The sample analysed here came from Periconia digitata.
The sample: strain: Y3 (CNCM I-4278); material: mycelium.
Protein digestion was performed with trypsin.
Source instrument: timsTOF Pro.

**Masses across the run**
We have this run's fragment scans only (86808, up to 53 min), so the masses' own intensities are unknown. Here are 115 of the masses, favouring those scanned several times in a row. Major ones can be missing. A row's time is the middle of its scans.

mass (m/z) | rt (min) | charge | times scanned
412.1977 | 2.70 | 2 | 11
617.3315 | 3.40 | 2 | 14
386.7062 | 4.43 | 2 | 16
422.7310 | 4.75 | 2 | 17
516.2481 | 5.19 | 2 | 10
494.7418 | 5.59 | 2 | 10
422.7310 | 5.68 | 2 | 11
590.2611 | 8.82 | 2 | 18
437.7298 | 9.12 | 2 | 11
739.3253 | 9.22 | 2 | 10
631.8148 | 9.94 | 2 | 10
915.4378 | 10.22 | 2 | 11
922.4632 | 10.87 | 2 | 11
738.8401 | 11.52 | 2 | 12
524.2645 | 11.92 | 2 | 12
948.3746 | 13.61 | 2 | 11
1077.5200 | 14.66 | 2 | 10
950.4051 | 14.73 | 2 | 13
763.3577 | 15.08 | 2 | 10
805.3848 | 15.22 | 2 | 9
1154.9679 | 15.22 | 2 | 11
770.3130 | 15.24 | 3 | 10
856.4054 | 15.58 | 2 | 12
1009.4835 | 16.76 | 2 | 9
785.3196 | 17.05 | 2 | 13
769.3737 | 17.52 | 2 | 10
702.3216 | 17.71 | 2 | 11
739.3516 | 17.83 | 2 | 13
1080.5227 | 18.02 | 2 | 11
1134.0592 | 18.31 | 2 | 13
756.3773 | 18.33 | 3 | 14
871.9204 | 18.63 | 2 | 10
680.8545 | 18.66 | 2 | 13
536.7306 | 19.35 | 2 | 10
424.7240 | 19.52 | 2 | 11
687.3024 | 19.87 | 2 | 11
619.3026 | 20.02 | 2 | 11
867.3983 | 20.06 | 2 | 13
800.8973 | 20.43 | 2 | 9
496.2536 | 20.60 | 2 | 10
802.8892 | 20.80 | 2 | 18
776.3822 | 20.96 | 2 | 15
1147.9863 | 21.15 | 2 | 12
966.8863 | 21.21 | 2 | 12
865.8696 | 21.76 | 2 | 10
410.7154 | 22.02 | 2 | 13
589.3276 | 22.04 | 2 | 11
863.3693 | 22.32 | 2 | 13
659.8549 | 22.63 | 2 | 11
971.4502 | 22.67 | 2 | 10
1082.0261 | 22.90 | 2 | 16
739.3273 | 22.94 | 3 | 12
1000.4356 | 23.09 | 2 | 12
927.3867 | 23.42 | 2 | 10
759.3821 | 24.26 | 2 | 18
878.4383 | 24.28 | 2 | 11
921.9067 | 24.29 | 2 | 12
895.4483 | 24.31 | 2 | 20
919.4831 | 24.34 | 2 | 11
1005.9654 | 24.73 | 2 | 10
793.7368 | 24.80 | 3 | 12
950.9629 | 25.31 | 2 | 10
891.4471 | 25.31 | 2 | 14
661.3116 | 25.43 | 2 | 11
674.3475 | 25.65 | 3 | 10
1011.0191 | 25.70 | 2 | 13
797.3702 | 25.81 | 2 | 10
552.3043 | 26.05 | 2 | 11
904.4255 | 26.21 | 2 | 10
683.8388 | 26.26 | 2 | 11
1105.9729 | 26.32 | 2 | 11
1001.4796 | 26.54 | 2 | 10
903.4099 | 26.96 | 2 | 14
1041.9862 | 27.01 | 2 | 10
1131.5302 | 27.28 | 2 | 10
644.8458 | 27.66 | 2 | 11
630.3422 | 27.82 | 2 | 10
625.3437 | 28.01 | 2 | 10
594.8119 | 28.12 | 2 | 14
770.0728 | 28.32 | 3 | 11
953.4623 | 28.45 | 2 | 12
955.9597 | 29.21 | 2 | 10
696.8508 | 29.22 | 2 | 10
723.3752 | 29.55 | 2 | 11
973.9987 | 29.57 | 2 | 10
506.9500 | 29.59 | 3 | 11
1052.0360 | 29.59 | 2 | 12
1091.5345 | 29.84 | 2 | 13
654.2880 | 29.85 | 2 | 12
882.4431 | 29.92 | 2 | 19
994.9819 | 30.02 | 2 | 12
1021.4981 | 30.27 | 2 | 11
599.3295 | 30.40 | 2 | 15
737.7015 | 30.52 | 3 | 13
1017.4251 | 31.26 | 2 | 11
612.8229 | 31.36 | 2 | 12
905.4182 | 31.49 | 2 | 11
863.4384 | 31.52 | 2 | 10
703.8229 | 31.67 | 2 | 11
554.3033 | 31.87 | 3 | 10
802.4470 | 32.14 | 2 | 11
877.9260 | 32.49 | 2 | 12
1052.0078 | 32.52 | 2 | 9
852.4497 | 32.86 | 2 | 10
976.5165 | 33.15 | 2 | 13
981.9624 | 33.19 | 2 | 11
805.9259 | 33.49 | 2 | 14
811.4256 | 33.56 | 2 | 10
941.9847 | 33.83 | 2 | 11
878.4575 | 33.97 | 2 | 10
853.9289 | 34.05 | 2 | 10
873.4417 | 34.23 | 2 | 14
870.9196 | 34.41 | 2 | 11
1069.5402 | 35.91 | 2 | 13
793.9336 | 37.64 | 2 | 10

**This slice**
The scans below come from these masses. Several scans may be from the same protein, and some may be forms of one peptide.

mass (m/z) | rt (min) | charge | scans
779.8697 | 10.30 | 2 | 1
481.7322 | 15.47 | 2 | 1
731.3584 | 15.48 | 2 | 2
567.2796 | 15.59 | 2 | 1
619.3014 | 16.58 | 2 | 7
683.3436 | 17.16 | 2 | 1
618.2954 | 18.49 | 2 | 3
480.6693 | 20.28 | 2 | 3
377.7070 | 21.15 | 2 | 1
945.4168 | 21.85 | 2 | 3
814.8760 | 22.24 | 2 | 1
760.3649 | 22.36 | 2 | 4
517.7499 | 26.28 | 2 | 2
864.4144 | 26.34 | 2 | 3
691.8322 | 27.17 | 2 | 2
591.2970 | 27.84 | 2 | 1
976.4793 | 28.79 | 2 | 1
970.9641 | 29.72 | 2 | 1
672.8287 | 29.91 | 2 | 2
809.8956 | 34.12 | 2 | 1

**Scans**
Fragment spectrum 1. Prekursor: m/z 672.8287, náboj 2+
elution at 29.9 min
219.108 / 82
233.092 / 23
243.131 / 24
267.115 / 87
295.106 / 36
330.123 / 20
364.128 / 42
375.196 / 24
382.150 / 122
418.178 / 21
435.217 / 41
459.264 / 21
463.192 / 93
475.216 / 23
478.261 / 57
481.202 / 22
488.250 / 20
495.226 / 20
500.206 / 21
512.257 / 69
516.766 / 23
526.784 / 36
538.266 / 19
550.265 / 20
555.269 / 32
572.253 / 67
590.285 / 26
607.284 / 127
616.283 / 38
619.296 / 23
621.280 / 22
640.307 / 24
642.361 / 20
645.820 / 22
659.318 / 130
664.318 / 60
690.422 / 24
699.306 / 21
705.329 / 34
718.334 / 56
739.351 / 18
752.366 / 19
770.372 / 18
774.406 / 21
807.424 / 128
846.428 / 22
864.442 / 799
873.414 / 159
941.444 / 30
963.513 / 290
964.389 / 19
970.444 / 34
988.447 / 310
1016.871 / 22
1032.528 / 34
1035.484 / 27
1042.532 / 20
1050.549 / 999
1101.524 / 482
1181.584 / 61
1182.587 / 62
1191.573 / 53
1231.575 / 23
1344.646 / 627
Marked peaks: int(MT) at 233.092, int(LE) at 243.131, a2 at 267.115, b2 at 295.106, b3-H2O at 364.128, b3 at 382.150, b4-H2O at 463.192, int(LEMT) at 475.216, y4 at 478.261, b4 at 481.202, y10-H2O++ at 516.766, y5-NH3 at 590.285, p-NH3++ at 664.318, y7 at 807.424, y8-H2O at 846.428, y8 at 864.442, y9 at 963.513, y10-H2O at 1032.528, y10 at 1050.549, y11 at 1181.584, y11 isotope at 1182.587, p at 1344.646
Putative peptide: YMSVGSLEMTVK, probability 99%
Protein: GH16 domain-containing protein (PDIGIT_LOCUS1135, A0A9W4U4Q9)

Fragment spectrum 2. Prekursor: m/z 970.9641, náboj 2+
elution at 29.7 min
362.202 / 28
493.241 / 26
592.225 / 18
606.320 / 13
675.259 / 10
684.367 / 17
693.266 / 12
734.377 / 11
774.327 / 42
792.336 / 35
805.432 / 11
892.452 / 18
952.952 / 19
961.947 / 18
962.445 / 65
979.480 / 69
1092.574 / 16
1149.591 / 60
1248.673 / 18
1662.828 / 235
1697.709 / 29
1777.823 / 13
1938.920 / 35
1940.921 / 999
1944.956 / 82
Marked peaks: y3 at 362.202, y4 at 493.241, b5 at 592.225, y5 at 606.320, b6-H2O at 675.259, b6 at 693.266, y6 at 734.377, b7-H2O at 774.327, b7 at 792.336, y7 at 805.432, y8 at 892.452, p-H2O++ at 961.947, b9 at 962.445, y9 at 979.480, y10 at 1092.574, y11 at 1149.591, y12 at 1248.673, y16 at 1662.828, b17-NH3 at 1777.823, p at 1940.921
Putative peptide: YDPESTVGLSSAQIMTNK, probability 99%
Protein: GH16 domain-containing protein (PDIGIT_LOCUS1135, A0A9W4U4Q9)

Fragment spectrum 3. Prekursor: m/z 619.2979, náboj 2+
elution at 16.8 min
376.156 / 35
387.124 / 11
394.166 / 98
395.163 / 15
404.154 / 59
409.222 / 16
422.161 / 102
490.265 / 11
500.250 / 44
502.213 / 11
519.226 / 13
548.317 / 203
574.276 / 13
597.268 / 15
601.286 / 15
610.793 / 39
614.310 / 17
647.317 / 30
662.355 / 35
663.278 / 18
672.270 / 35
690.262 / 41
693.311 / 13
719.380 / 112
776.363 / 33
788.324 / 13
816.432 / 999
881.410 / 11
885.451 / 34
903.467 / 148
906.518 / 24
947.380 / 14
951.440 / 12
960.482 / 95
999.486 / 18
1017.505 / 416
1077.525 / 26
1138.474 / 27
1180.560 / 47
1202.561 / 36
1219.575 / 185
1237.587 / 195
Marked peaks: b5-H2O at 404.154, b5 at 422.161, y10-H2O++ at 500.250, b6 at 519.226, y4 at 548.317, p-NH3++ at 610.793, y5 at 662.355, b8-H2O at 672.270, y6 at 719.380, y7 at 816.432, y8-H2O at 885.451, y8 at 903.467, y9 at 960.482, y10-H2O at 999.486, y10 at 1017.505, y11 at 1180.560, p at 1237.587
Putative peptide: GYGGSPGNPYLR, probability 99%
Protein: GH16 domain-containing protein (PDIGIT_LOCUS1135, A0A9W4U4Q9)

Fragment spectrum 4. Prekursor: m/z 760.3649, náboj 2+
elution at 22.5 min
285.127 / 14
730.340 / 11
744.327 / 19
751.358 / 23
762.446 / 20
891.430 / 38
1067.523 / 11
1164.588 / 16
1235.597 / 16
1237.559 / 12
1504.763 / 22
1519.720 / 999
Marked peaks: b7 at 744.327, p-H2O++ at 751.358, y8 at 891.430, y11 at 1164.588, y12 at 1235.597
Putative peptide: HFATTADMTAALNR, probability 90%
Protein: DUF2433 domain-containing protein (PDIGIT_LOCUS5062, A0A9W4XHE6)

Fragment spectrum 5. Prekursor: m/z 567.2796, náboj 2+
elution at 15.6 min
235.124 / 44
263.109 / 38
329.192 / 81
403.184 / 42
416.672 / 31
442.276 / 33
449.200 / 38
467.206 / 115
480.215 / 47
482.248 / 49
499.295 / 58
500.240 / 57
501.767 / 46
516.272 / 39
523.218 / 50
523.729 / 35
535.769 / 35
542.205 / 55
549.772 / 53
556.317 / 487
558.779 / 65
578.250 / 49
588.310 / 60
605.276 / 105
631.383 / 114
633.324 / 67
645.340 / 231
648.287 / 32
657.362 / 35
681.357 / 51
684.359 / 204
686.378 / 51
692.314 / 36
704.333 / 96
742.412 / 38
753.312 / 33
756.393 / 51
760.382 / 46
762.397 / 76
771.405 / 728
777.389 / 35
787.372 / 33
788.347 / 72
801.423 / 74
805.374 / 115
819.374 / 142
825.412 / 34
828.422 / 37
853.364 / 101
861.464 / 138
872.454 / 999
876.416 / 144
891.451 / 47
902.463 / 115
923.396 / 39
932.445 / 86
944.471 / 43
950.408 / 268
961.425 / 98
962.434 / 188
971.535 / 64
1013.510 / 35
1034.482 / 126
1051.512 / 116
Marked peaks: no assignments
Putative peptide: none found

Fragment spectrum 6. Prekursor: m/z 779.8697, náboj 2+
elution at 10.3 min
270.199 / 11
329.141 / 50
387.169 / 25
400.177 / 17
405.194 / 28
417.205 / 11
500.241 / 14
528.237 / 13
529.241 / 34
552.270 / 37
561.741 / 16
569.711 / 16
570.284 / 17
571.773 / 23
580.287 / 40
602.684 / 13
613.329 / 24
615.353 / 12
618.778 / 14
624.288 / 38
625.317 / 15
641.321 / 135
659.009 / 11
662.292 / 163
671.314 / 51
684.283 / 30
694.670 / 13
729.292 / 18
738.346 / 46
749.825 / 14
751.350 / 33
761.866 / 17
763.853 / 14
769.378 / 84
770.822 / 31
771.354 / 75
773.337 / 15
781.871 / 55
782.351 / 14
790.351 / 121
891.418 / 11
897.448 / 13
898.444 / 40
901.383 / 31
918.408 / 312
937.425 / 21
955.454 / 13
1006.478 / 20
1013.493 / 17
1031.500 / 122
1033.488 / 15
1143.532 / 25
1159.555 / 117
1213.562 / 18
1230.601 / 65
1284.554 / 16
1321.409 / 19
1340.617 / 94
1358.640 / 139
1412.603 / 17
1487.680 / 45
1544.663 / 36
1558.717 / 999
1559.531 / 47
Marked peaks: b3 at 329.141, y7-NH3++ at 387.169, b4 at 400.177, y3 at 405.194, a5 at 500.241, b5 at 528.237, y10-NH3++ at 571.773, y10++ at 580.287, a6 at 613.329, b6-NH3 at 624.288, b6 at 641.321, y6 at 662.292, y12-NH3++ at 671.314, b7 at 769.378, p-NH3++ at 771.354, y7-NH3 at 773.337, y7 at 790.351, b8 at 897.448, y8-NH3 at 901.383, y8 at 918.408, b9-NH3 at 937.425, y9-H2O at 1013.493, y9 at 1031.500, y10 at 1159.555, y11-NH3 at 1213.562, y11 at 1230.601, y12-H2O at 1340.617, y12 at 1358.640, b13 at 1412.603, y13 at 1487.680, p at 1558.717
Putative peptide: AEQAQLQQGAEEEK, probability 99%
Protein: Oxo-4-hydroxy-4-carboxy-5-ureidoimidazoline decarboxylase domain-containing protein (PDIGIT_LOCUS14164, A0A9W4UU27)

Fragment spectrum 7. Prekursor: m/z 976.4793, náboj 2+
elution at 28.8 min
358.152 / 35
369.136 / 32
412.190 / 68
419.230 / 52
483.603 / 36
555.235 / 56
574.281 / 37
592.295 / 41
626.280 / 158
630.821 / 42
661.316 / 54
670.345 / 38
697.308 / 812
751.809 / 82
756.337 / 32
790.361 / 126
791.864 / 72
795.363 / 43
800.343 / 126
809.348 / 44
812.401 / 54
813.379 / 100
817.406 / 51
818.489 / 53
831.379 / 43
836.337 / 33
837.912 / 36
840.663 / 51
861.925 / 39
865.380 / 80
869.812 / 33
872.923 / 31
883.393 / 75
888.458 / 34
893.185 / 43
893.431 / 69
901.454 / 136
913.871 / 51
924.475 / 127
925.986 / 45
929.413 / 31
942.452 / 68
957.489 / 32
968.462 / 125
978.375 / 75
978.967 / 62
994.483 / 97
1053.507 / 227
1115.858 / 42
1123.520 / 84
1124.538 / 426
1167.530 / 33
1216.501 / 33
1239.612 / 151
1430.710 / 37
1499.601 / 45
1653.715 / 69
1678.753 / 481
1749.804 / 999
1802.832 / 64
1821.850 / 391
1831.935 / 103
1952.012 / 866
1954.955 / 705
Marked peaks: no assignments
Putative peptide: no confident match

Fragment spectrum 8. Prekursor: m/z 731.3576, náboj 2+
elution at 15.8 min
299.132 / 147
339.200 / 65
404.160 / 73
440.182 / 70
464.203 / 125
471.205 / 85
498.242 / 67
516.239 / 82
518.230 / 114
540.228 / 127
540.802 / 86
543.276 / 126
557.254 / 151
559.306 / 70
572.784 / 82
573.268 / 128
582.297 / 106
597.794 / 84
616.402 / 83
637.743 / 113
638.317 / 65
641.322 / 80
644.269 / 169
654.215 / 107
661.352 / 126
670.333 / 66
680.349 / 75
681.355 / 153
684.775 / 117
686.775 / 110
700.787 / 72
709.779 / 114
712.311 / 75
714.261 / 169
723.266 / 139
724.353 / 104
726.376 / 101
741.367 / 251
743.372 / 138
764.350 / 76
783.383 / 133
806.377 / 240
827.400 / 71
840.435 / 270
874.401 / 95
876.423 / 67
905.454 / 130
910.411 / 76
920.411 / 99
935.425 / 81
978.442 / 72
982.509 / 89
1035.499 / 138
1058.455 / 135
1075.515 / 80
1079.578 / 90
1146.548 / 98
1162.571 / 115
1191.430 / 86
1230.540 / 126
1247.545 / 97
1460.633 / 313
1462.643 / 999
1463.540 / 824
Marked peaks: b5-NH3 at 540.228, b5 at 557.254, y11-H2O++ at 572.784, y11-NH3++ at 573.268, b6-H2O at 638.317, y8 at 806.377, y9 at 905.454, b10 at 1058.455, y11 at 1162.571
Putative peptide: EAVQEVTEGDVSAK, probability 65% or something unlisted, probability 35%
Protein: F-box domain-containing protein (PDIGIT_LOCUS10589, A0A9W4XXC1), if the peptide is right

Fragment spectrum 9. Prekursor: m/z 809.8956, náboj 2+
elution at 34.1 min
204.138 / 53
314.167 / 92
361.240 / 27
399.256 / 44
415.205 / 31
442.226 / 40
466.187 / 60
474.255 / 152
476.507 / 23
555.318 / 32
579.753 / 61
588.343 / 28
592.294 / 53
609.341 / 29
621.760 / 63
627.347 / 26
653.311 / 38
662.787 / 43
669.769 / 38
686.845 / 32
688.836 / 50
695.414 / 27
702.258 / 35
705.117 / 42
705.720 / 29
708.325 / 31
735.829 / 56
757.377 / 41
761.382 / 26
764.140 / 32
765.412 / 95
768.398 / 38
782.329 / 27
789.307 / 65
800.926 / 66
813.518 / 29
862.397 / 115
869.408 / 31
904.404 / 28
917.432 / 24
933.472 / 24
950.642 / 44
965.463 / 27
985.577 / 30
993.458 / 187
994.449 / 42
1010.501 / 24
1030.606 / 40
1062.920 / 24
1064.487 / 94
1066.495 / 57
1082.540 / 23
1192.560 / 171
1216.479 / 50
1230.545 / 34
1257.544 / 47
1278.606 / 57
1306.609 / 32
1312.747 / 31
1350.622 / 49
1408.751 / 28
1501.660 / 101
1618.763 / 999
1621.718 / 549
Marked peaks: b3 at 314.167, b5 at 555.318, y11++ at 653.311, y12++ at 688.836, b7 at 757.377, y7 at 862.397, b8 at 917.432, y8 at 993.458, y9 at 1064.487, y10 at 1192.560
Putative peptide: LEAIQAMC[+57.0215]DIAIDR, probability 99%
Protein: Oxo-4-hydroxy-4-carboxy-5-ureidoimidazoline decarboxylase domain-containing protein (PDIGIT_LOCUS14164, A0A9W4UU27)

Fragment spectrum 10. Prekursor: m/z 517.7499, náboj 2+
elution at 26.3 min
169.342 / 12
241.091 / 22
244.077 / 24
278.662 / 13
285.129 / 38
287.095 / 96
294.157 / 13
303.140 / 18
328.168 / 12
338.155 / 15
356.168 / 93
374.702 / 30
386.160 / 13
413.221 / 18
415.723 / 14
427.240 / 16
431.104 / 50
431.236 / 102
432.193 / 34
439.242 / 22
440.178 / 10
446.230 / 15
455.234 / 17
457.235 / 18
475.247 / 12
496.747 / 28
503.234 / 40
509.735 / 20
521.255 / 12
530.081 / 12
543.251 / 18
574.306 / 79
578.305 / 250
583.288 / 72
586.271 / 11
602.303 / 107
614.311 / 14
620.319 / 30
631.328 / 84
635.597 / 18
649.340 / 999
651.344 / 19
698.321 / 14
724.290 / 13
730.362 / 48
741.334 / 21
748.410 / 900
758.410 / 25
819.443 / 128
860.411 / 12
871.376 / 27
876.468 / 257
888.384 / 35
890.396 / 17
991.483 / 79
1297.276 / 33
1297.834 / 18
Marked peaks: no assignments
Putative peptide: unknown

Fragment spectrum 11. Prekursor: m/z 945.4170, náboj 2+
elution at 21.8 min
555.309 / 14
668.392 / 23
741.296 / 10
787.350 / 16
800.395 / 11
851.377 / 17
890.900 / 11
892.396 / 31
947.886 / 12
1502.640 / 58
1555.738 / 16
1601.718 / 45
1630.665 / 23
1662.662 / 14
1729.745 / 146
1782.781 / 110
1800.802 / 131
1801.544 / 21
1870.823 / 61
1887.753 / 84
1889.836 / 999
Marked peaks: no assignments
Putative peptide: no confident match

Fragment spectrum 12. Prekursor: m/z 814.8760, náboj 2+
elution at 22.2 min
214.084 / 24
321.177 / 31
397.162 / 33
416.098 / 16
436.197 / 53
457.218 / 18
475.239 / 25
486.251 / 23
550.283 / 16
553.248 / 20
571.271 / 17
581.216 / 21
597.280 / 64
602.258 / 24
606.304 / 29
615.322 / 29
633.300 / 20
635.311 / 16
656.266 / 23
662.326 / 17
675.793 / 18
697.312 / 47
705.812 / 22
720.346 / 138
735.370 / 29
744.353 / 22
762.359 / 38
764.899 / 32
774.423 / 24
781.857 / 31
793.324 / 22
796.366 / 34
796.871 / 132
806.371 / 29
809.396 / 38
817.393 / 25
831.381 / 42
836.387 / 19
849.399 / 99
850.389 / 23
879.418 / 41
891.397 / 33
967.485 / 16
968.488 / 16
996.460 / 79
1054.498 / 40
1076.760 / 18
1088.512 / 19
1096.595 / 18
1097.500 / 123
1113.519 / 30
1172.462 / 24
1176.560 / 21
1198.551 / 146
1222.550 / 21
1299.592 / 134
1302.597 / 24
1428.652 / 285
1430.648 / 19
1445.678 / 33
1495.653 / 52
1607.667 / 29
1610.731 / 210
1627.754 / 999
Marked peaks: y3 at 321.177, y4 at 436.197, y6 at 606.304, b6 at 633.300, y13-H2O++ at 705.812, y7 at 720.346, b7-H2O at 762.359, p-NH3++ at 806.371, y8-H2O at 831.381, y8 at 849.399, b8-H2O at 891.397, y9 at 996.460, y10 at 1097.500, b11-NH3 at 1176.560, y11 at 1198.551, y12 at 1299.592, y13 at 1428.652
Putative peptide: TVETTTFENGLDSSK, probability 99%
Protein: GH16 domain-containing protein (PDIGIT_LOCUS1135, A0A9W4U4Q9)

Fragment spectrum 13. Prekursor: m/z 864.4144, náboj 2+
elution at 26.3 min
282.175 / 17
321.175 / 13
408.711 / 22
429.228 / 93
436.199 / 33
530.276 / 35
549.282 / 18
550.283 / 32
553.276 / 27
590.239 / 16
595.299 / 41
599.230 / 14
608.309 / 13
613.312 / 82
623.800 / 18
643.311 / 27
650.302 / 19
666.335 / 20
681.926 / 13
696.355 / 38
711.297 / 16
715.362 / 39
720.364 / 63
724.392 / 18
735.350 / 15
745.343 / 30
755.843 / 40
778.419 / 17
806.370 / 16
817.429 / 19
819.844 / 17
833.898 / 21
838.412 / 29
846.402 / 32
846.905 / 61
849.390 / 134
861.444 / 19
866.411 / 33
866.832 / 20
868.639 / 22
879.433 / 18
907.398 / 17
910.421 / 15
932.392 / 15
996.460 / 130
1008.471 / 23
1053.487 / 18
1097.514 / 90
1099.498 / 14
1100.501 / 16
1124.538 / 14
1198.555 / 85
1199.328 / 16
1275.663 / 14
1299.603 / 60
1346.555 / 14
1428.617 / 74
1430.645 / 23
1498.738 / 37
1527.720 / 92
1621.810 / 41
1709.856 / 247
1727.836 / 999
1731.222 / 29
Relative to scan 12, this peptide measures about 99.08 Da heavier. Shared peaks include scan 12's y3, y4, y8, y9, y10, y11 and y12. Shifted by that mass: scan 12's y13 to 1527.720 (y14 here).
Marked peaks: b3-H2O at 282.175, y3 at 321.175, b4 at 429.228, y4 at 436.199, b5 at 530.276, y5 at 549.282, b6-H2O at 613.312, y12++ at 650.302, y7 at 720.364, y14-NH3++ at 755.843, y15-NH3++ at 806.370, y8 at 849.390, b8-H2O at 861.444, b8 at 879.433, y9 at 996.460, b9 at 1008.471, y10 at 1097.514, y11 at 1198.555, y12 at 1299.603, y13 at 1428.617, y14 at 1527.720
Putative peptide: VTVETTTFENGLDSSK, probability 99%
Protein: GH16 domain-containing protein (PDIGIT_LOCUS1135, A0A9W4U4Q9)

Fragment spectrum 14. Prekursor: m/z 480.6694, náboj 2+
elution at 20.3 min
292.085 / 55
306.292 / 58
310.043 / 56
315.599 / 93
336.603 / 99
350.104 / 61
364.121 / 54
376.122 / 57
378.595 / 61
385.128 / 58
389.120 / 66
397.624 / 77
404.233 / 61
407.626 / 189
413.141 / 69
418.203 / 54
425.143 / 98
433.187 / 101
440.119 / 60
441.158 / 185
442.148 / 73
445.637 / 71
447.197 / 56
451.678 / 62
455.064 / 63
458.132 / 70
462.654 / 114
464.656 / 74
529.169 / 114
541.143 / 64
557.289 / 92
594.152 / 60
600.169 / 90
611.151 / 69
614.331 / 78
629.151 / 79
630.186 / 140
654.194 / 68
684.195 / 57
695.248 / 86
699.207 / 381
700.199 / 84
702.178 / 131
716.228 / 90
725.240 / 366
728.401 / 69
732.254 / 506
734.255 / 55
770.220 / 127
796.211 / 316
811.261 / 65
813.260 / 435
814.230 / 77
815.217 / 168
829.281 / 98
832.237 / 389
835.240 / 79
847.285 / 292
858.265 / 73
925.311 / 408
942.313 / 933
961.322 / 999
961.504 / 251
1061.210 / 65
Marked peaks: no assignments
Putative peptide: unidentified

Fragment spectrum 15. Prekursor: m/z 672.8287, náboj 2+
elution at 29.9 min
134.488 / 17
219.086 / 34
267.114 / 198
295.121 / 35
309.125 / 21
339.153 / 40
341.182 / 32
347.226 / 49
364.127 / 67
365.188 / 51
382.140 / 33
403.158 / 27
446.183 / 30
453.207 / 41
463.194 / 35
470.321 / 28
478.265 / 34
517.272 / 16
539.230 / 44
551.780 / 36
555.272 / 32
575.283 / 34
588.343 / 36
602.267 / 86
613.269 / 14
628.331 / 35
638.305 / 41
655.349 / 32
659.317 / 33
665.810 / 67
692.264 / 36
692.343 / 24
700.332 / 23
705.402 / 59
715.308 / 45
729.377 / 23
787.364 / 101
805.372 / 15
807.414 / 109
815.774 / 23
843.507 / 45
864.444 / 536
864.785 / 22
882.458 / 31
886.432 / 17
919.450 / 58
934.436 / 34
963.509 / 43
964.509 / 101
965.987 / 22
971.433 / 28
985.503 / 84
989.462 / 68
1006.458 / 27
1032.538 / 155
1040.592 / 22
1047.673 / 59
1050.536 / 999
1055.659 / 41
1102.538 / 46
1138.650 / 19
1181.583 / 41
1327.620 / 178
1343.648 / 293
Same precursor as scan 1 and at about the same time. Recurring here: that scan's b3, y4, y7, y8, y9, y10 and y11.
Marked peaks: a2 at 267.114, y3 at 347.226, b3-H2O at 364.127, b3 at 382.140, b4-H2O at 463.194, y4 at 478.265, y7 at 807.414, y8 at 864.444, y9 at 963.509, y10-H2O at 1032.538, y10 at 1050.536, y11 at 1181.583
Putative peptide: YMSVGSLEMTVK, probability 99%
Protein: GH16 domain-containing protein (PDIGIT_LOCUS1135, A0A9W4U4Q9)

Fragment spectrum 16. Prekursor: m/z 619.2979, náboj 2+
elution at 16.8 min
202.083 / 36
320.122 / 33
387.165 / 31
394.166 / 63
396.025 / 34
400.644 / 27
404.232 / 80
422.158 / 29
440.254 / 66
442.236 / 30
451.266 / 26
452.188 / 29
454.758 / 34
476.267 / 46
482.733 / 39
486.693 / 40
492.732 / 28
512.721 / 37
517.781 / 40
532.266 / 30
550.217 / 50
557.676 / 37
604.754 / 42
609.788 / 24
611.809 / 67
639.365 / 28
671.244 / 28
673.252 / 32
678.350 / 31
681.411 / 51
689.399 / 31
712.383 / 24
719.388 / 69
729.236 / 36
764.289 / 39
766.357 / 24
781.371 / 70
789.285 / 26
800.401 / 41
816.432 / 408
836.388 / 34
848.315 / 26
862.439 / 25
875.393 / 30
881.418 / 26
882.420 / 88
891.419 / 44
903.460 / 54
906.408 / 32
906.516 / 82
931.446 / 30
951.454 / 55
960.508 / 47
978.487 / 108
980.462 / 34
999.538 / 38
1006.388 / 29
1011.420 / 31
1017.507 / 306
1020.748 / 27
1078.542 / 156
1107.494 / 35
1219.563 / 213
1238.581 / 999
Same precursor as scan 3 and at about the same time. Recurring here: scan 3's y6, y7, y8 and y10.
Marked peaks: int(GGS) at 202.083, y3 at 451.266, b8-NH3 at 673.252, y6 at 719.388, y7 at 816.432, y8 at 903.460, y9 at 960.508, y10 at 1017.507
Putative peptide: GYGGSPGNPYLR, probability 99%
Protein: GH16 domain-containing protein (PDIGIT_LOCUS1135, A0A9W4U4Q9)

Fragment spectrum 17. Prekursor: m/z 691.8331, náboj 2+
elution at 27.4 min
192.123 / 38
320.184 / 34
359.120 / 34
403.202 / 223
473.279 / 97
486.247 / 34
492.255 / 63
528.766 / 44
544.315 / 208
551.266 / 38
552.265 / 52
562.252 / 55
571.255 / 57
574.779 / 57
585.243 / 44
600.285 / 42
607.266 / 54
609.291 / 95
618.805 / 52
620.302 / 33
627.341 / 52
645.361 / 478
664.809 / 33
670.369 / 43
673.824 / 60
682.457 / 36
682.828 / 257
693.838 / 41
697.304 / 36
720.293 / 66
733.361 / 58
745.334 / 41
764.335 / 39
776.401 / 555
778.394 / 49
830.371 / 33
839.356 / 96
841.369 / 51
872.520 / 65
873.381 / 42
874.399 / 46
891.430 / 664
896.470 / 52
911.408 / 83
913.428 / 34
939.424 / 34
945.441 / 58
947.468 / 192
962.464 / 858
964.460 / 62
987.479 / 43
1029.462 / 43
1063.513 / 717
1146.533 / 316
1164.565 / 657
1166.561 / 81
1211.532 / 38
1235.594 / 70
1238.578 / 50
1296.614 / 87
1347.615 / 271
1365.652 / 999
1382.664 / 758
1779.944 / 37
Against scan 4, the neutral mass is about 137.06 Da lighter. Recurring here: that scan's y8, y11 and y12. Moved by the same mass: scan 4's b7 to 607.266 (b6 here).
Marked peaks: y4 at 473.279, y5 at 544.315, b6 at 607.266, y12-H2O++ at 609.291, y6 at 645.361, p-H2O++ at 682.828, b7-H2O at 720.293, y7 at 776.401, b8 at 839.356, y8-NH3 at 874.399, y8 at 891.430, y9-NH3 at 945.441, y9 at 962.464, y10 at 1063.513, y11 at 1164.565, y12 at 1235.594, p at 1382.664
Putative peptide: FATTADMTAALNR, probability 99%
Protein: DUF2433 domain-containing protein (PDIGIT_LOCUS5062, A0A9W4XHE6)

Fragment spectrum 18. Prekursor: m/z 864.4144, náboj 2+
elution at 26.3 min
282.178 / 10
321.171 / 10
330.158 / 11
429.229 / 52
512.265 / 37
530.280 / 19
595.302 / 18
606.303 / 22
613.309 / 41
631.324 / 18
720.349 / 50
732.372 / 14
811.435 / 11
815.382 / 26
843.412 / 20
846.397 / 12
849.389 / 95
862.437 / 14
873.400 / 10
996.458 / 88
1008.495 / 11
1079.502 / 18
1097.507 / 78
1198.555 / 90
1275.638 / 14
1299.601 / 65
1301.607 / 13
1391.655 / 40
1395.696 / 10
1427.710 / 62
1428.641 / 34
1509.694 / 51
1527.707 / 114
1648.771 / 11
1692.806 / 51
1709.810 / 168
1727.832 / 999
Same precursor as scan 13 and at about the same time. Shared peaks include scan 13's y7, y8, y9, y10, y11, y12, y13 and y14.
Marked peaks: b3-H2O at 282.178, y3 at 321.171, b4 at 429.229, b5-H2O at 512.265, b5 at 530.280, y6 at 606.303, b6-H2O at 613.309, b6 at 631.324, y7 at 720.349, b7 at 732.372, y8 at 849.389, y9 at 996.458, b9 at 1008.495, y10-H2O at 1079.502, y10 at 1097.507, y11 at 1198.555, y12 at 1299.601, y13 at 1428.641, y14-H2O at 1509.694, y14 at 1527.707, p at 1727.832
Putative peptide: VTVETTTFENGLDSSK, probability 99%
Protein: GH16 domain-containing protein (PDIGIT_LOCUS1135, A0A9W4U4Q9)

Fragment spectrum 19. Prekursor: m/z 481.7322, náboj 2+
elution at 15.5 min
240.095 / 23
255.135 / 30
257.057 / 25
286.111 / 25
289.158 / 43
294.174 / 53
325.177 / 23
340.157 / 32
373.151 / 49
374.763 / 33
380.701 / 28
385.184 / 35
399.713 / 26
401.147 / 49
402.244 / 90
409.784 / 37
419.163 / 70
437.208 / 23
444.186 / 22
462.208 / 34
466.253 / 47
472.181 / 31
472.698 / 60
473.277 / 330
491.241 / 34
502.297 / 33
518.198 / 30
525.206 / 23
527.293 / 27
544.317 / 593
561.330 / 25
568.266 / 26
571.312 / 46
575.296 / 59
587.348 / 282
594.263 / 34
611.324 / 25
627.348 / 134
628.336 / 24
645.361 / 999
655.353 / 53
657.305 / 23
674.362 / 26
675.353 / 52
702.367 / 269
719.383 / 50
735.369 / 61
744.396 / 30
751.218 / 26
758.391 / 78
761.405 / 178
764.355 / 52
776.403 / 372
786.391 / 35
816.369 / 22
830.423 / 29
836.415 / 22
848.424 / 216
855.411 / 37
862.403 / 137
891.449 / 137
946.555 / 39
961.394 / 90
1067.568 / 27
Compared with scan 17, this peptide measures about 420.20 Da lighter. The peaks in common include scan 17's y4, y5, y6, y7 and y8. Moved by the same mass: that scan's b8 to 419.163 (b4 here).
Marked peaks: y2 at 289.158, b4-H2O at 401.147, y3 at 402.244, b4 at 419.163, y8-H2O++ at 437.208, b5-H2O at 472.181, y4 at 473.277, y5-NH3 at 527.293, y5 at 544.317, y6-H2O at 627.348, y6-NH3 at 628.336, y6 at 645.361, y7-H2O at 758.391, y7 at 776.403, y8 at 891.449
Putative peptide: ADMTAALNR, probability 99%
Protein: DUF2433 domain-containing protein (PDIGIT_LOCUS5062, A0A9W4XHE6)

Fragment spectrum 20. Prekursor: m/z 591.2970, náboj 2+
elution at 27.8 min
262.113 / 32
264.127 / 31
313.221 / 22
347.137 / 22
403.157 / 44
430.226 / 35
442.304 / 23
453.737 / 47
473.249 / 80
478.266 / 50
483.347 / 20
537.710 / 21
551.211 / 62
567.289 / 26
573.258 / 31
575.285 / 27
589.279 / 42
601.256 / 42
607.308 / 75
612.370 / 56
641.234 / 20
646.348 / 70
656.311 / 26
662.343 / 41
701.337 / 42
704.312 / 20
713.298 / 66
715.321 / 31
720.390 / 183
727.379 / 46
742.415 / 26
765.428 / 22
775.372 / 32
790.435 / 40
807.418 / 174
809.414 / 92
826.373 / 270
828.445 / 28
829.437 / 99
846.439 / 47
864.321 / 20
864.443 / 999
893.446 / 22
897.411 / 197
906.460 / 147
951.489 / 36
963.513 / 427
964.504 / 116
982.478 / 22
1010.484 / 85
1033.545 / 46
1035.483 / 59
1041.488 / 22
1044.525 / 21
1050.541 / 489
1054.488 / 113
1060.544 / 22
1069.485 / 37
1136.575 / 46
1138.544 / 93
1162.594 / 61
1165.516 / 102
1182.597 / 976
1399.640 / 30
Compared with scan 1, the neutral mass is about 163.06 Da lighter. Shared peaks include scan 1's y4, y7, y8, y9 and y10.
Marked peaks: y9-H2O++ at 473.249, y4 at 478.266, b6 at 575.285, y5 at 607.308, y6 at 720.390, y7 at 807.418, y8-H2O at 846.439, y8 at 864.443, y9 at 963.513, b10 at 1035.483, y10 at 1050.541
Putative peptide: MSVGSLEMTVK, probability 99%
Protein: GH16 domain-containing protein (PDIGIT_LOCUS1135, A0A9W4U4Q9)

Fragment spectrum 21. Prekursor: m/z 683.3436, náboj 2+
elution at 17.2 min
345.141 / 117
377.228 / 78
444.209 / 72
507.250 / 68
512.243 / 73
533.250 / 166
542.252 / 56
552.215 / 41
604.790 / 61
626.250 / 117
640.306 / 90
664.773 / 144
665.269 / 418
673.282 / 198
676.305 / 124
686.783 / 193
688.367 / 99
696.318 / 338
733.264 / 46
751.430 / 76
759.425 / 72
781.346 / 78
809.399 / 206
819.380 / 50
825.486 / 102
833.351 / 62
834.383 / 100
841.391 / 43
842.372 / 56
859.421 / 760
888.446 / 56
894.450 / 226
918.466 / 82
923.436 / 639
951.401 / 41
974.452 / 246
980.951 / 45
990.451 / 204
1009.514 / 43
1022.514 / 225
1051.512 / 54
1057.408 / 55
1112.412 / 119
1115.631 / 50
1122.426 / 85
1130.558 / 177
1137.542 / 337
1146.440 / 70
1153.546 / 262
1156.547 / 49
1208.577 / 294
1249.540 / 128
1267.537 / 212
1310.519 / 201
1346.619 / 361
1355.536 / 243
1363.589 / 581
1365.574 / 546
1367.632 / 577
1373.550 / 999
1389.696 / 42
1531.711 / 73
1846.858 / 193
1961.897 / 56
Marked peaks: no assignments
Putative peptide: not identified

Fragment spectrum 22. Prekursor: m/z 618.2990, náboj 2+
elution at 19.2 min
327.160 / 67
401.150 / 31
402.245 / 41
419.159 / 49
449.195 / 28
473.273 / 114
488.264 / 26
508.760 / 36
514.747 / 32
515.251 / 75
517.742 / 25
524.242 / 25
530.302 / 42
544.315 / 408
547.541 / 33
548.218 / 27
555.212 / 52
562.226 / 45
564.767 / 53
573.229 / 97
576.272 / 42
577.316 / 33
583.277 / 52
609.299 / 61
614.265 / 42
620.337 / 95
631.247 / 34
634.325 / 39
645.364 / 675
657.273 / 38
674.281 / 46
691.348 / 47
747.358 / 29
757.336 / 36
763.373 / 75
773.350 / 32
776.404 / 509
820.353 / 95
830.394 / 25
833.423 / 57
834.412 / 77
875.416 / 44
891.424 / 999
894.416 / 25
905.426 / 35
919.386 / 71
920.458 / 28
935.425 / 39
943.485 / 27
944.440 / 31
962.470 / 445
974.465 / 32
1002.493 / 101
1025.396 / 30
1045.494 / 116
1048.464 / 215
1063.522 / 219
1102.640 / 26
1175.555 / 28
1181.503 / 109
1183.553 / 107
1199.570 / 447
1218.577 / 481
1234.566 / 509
Relative to scan 17, this peptide measures about 147.07 Da lighter. The peaks in common include scan 17's y4, y5, y6, y7, y8, y9 and y10.
Marked peaks: b4-H2O at 327.160, y3 at 402.245, int(TADM) at 419.159, y4 at 473.273, y5 at 544.315, b6-H2O at 573.229, p-H2O++ at 609.299, y6 at 645.364, b7-H2O at 674.281, y7 at 776.404, y8 at 891.424, y9-H2O at 944.440, y9 at 962.470, y10-H2O at 1045.494, y10 at 1063.522
Putative peptide: ATTADMTAALNR, probability 99%
Protein: DUF2433 domain-containing protein (PDIGIT_LOCUS5062, A0A9W4XHE6)

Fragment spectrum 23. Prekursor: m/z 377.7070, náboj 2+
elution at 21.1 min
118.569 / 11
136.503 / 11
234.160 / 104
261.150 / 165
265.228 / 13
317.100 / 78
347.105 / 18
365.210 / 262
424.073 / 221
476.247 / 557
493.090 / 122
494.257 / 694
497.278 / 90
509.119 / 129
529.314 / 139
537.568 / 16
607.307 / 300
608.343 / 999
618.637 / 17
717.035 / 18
Marked peaks: no assignments
Putative peptide: not identified

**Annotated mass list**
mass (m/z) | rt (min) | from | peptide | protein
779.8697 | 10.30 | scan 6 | AEQAQLQQGAEEEK | Oxo-4-hydroxy-4-carboxy-5-ureidoimidazoline decarboxylase domain-containing protein (A0A9W4UU27)
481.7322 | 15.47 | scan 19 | ADMTAALNR | DUF2433 domain-containing protein (A0A9W4XHE6)
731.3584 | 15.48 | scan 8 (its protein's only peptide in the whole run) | EAVQEVTEGDVSAK (uncertain) | F-box domain-containing protein (A0A9W4XXC1), if the peptide is right (rests on one peptide)
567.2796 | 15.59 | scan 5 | unassigned | -
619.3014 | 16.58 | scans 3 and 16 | GYGGSPGNPYLR | GH16 domain-containing protein (A0A9W4U4Q9)
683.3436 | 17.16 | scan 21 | unassigned | -
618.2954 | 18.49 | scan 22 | ATTADMTAALNR | DUF2433 domain-containing protein (A0A9W4XHE6)
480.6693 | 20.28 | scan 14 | unassigned | -
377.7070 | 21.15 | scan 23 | unassigned | -
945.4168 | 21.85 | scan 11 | unassigned | -
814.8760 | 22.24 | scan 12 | TVETTTFENGLDSSK | GH16 domain-containing protein (A0A9W4U4Q9)
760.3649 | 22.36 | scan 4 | HFATTADMTAALNR | DUF2433 domain-containing protein (A0A9W4XHE6)
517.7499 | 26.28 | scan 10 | unassigned | -
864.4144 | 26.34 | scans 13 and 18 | VTVETTTFENGLDSSK | GH16 domain-containing protein (A0A9W4U4Q9)
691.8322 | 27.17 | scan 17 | FATTADMTAALNR | DUF2433 domain-containing protein (A0A9W4XHE6)
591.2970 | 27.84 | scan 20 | MSVGSLEMTVK | GH16 domain-containing protein (A0A9W4U4Q9)
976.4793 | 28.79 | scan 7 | unassigned | -
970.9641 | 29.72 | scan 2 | YDPESTVGLSSAQIMTNK | GH16 domain-containing protein (A0A9W4U4Q9)
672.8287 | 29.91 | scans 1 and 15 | YMSVGSLEMTVK | GH16 domain-containing protein (A0A9W4U4Q9)
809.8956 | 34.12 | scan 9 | LEAIQAMC[+57.0215]DIAIDR | Oxo-4-hydroxy-4-carboxy-5-ureidoimidazoline decarboxylase domain-containing protein (A0A9W4UU27)

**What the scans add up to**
- Scans 1, 2, 3, 12, 13, 15, 16, 18 and 20: 6 peptides of GH16 domain-containing protein (PDIGIT_LOCUS1135, A0A9W4U4Q9). These scans cover residues 10-25, 32-43 and 67-96 of its 276 residues.
- Scans 4, 17, 19 and 22: 4 peptides of DUF2433 domain-containing protein (PDIGIT_LOCUS5062, A0A9W4XHE6). These scans cover residues 574-587 of its 709 residues.
- Scans 6 and 9: 2 peptides of Oxo-4-hydroxy-4-carboxy-5-ureidoimidazoline decarboxylase domain-containing protein (PDIGIT_LOCUS14164, A0A9W4UU27). These scans cover residues 96-109 and 158-171 of its 178 residues.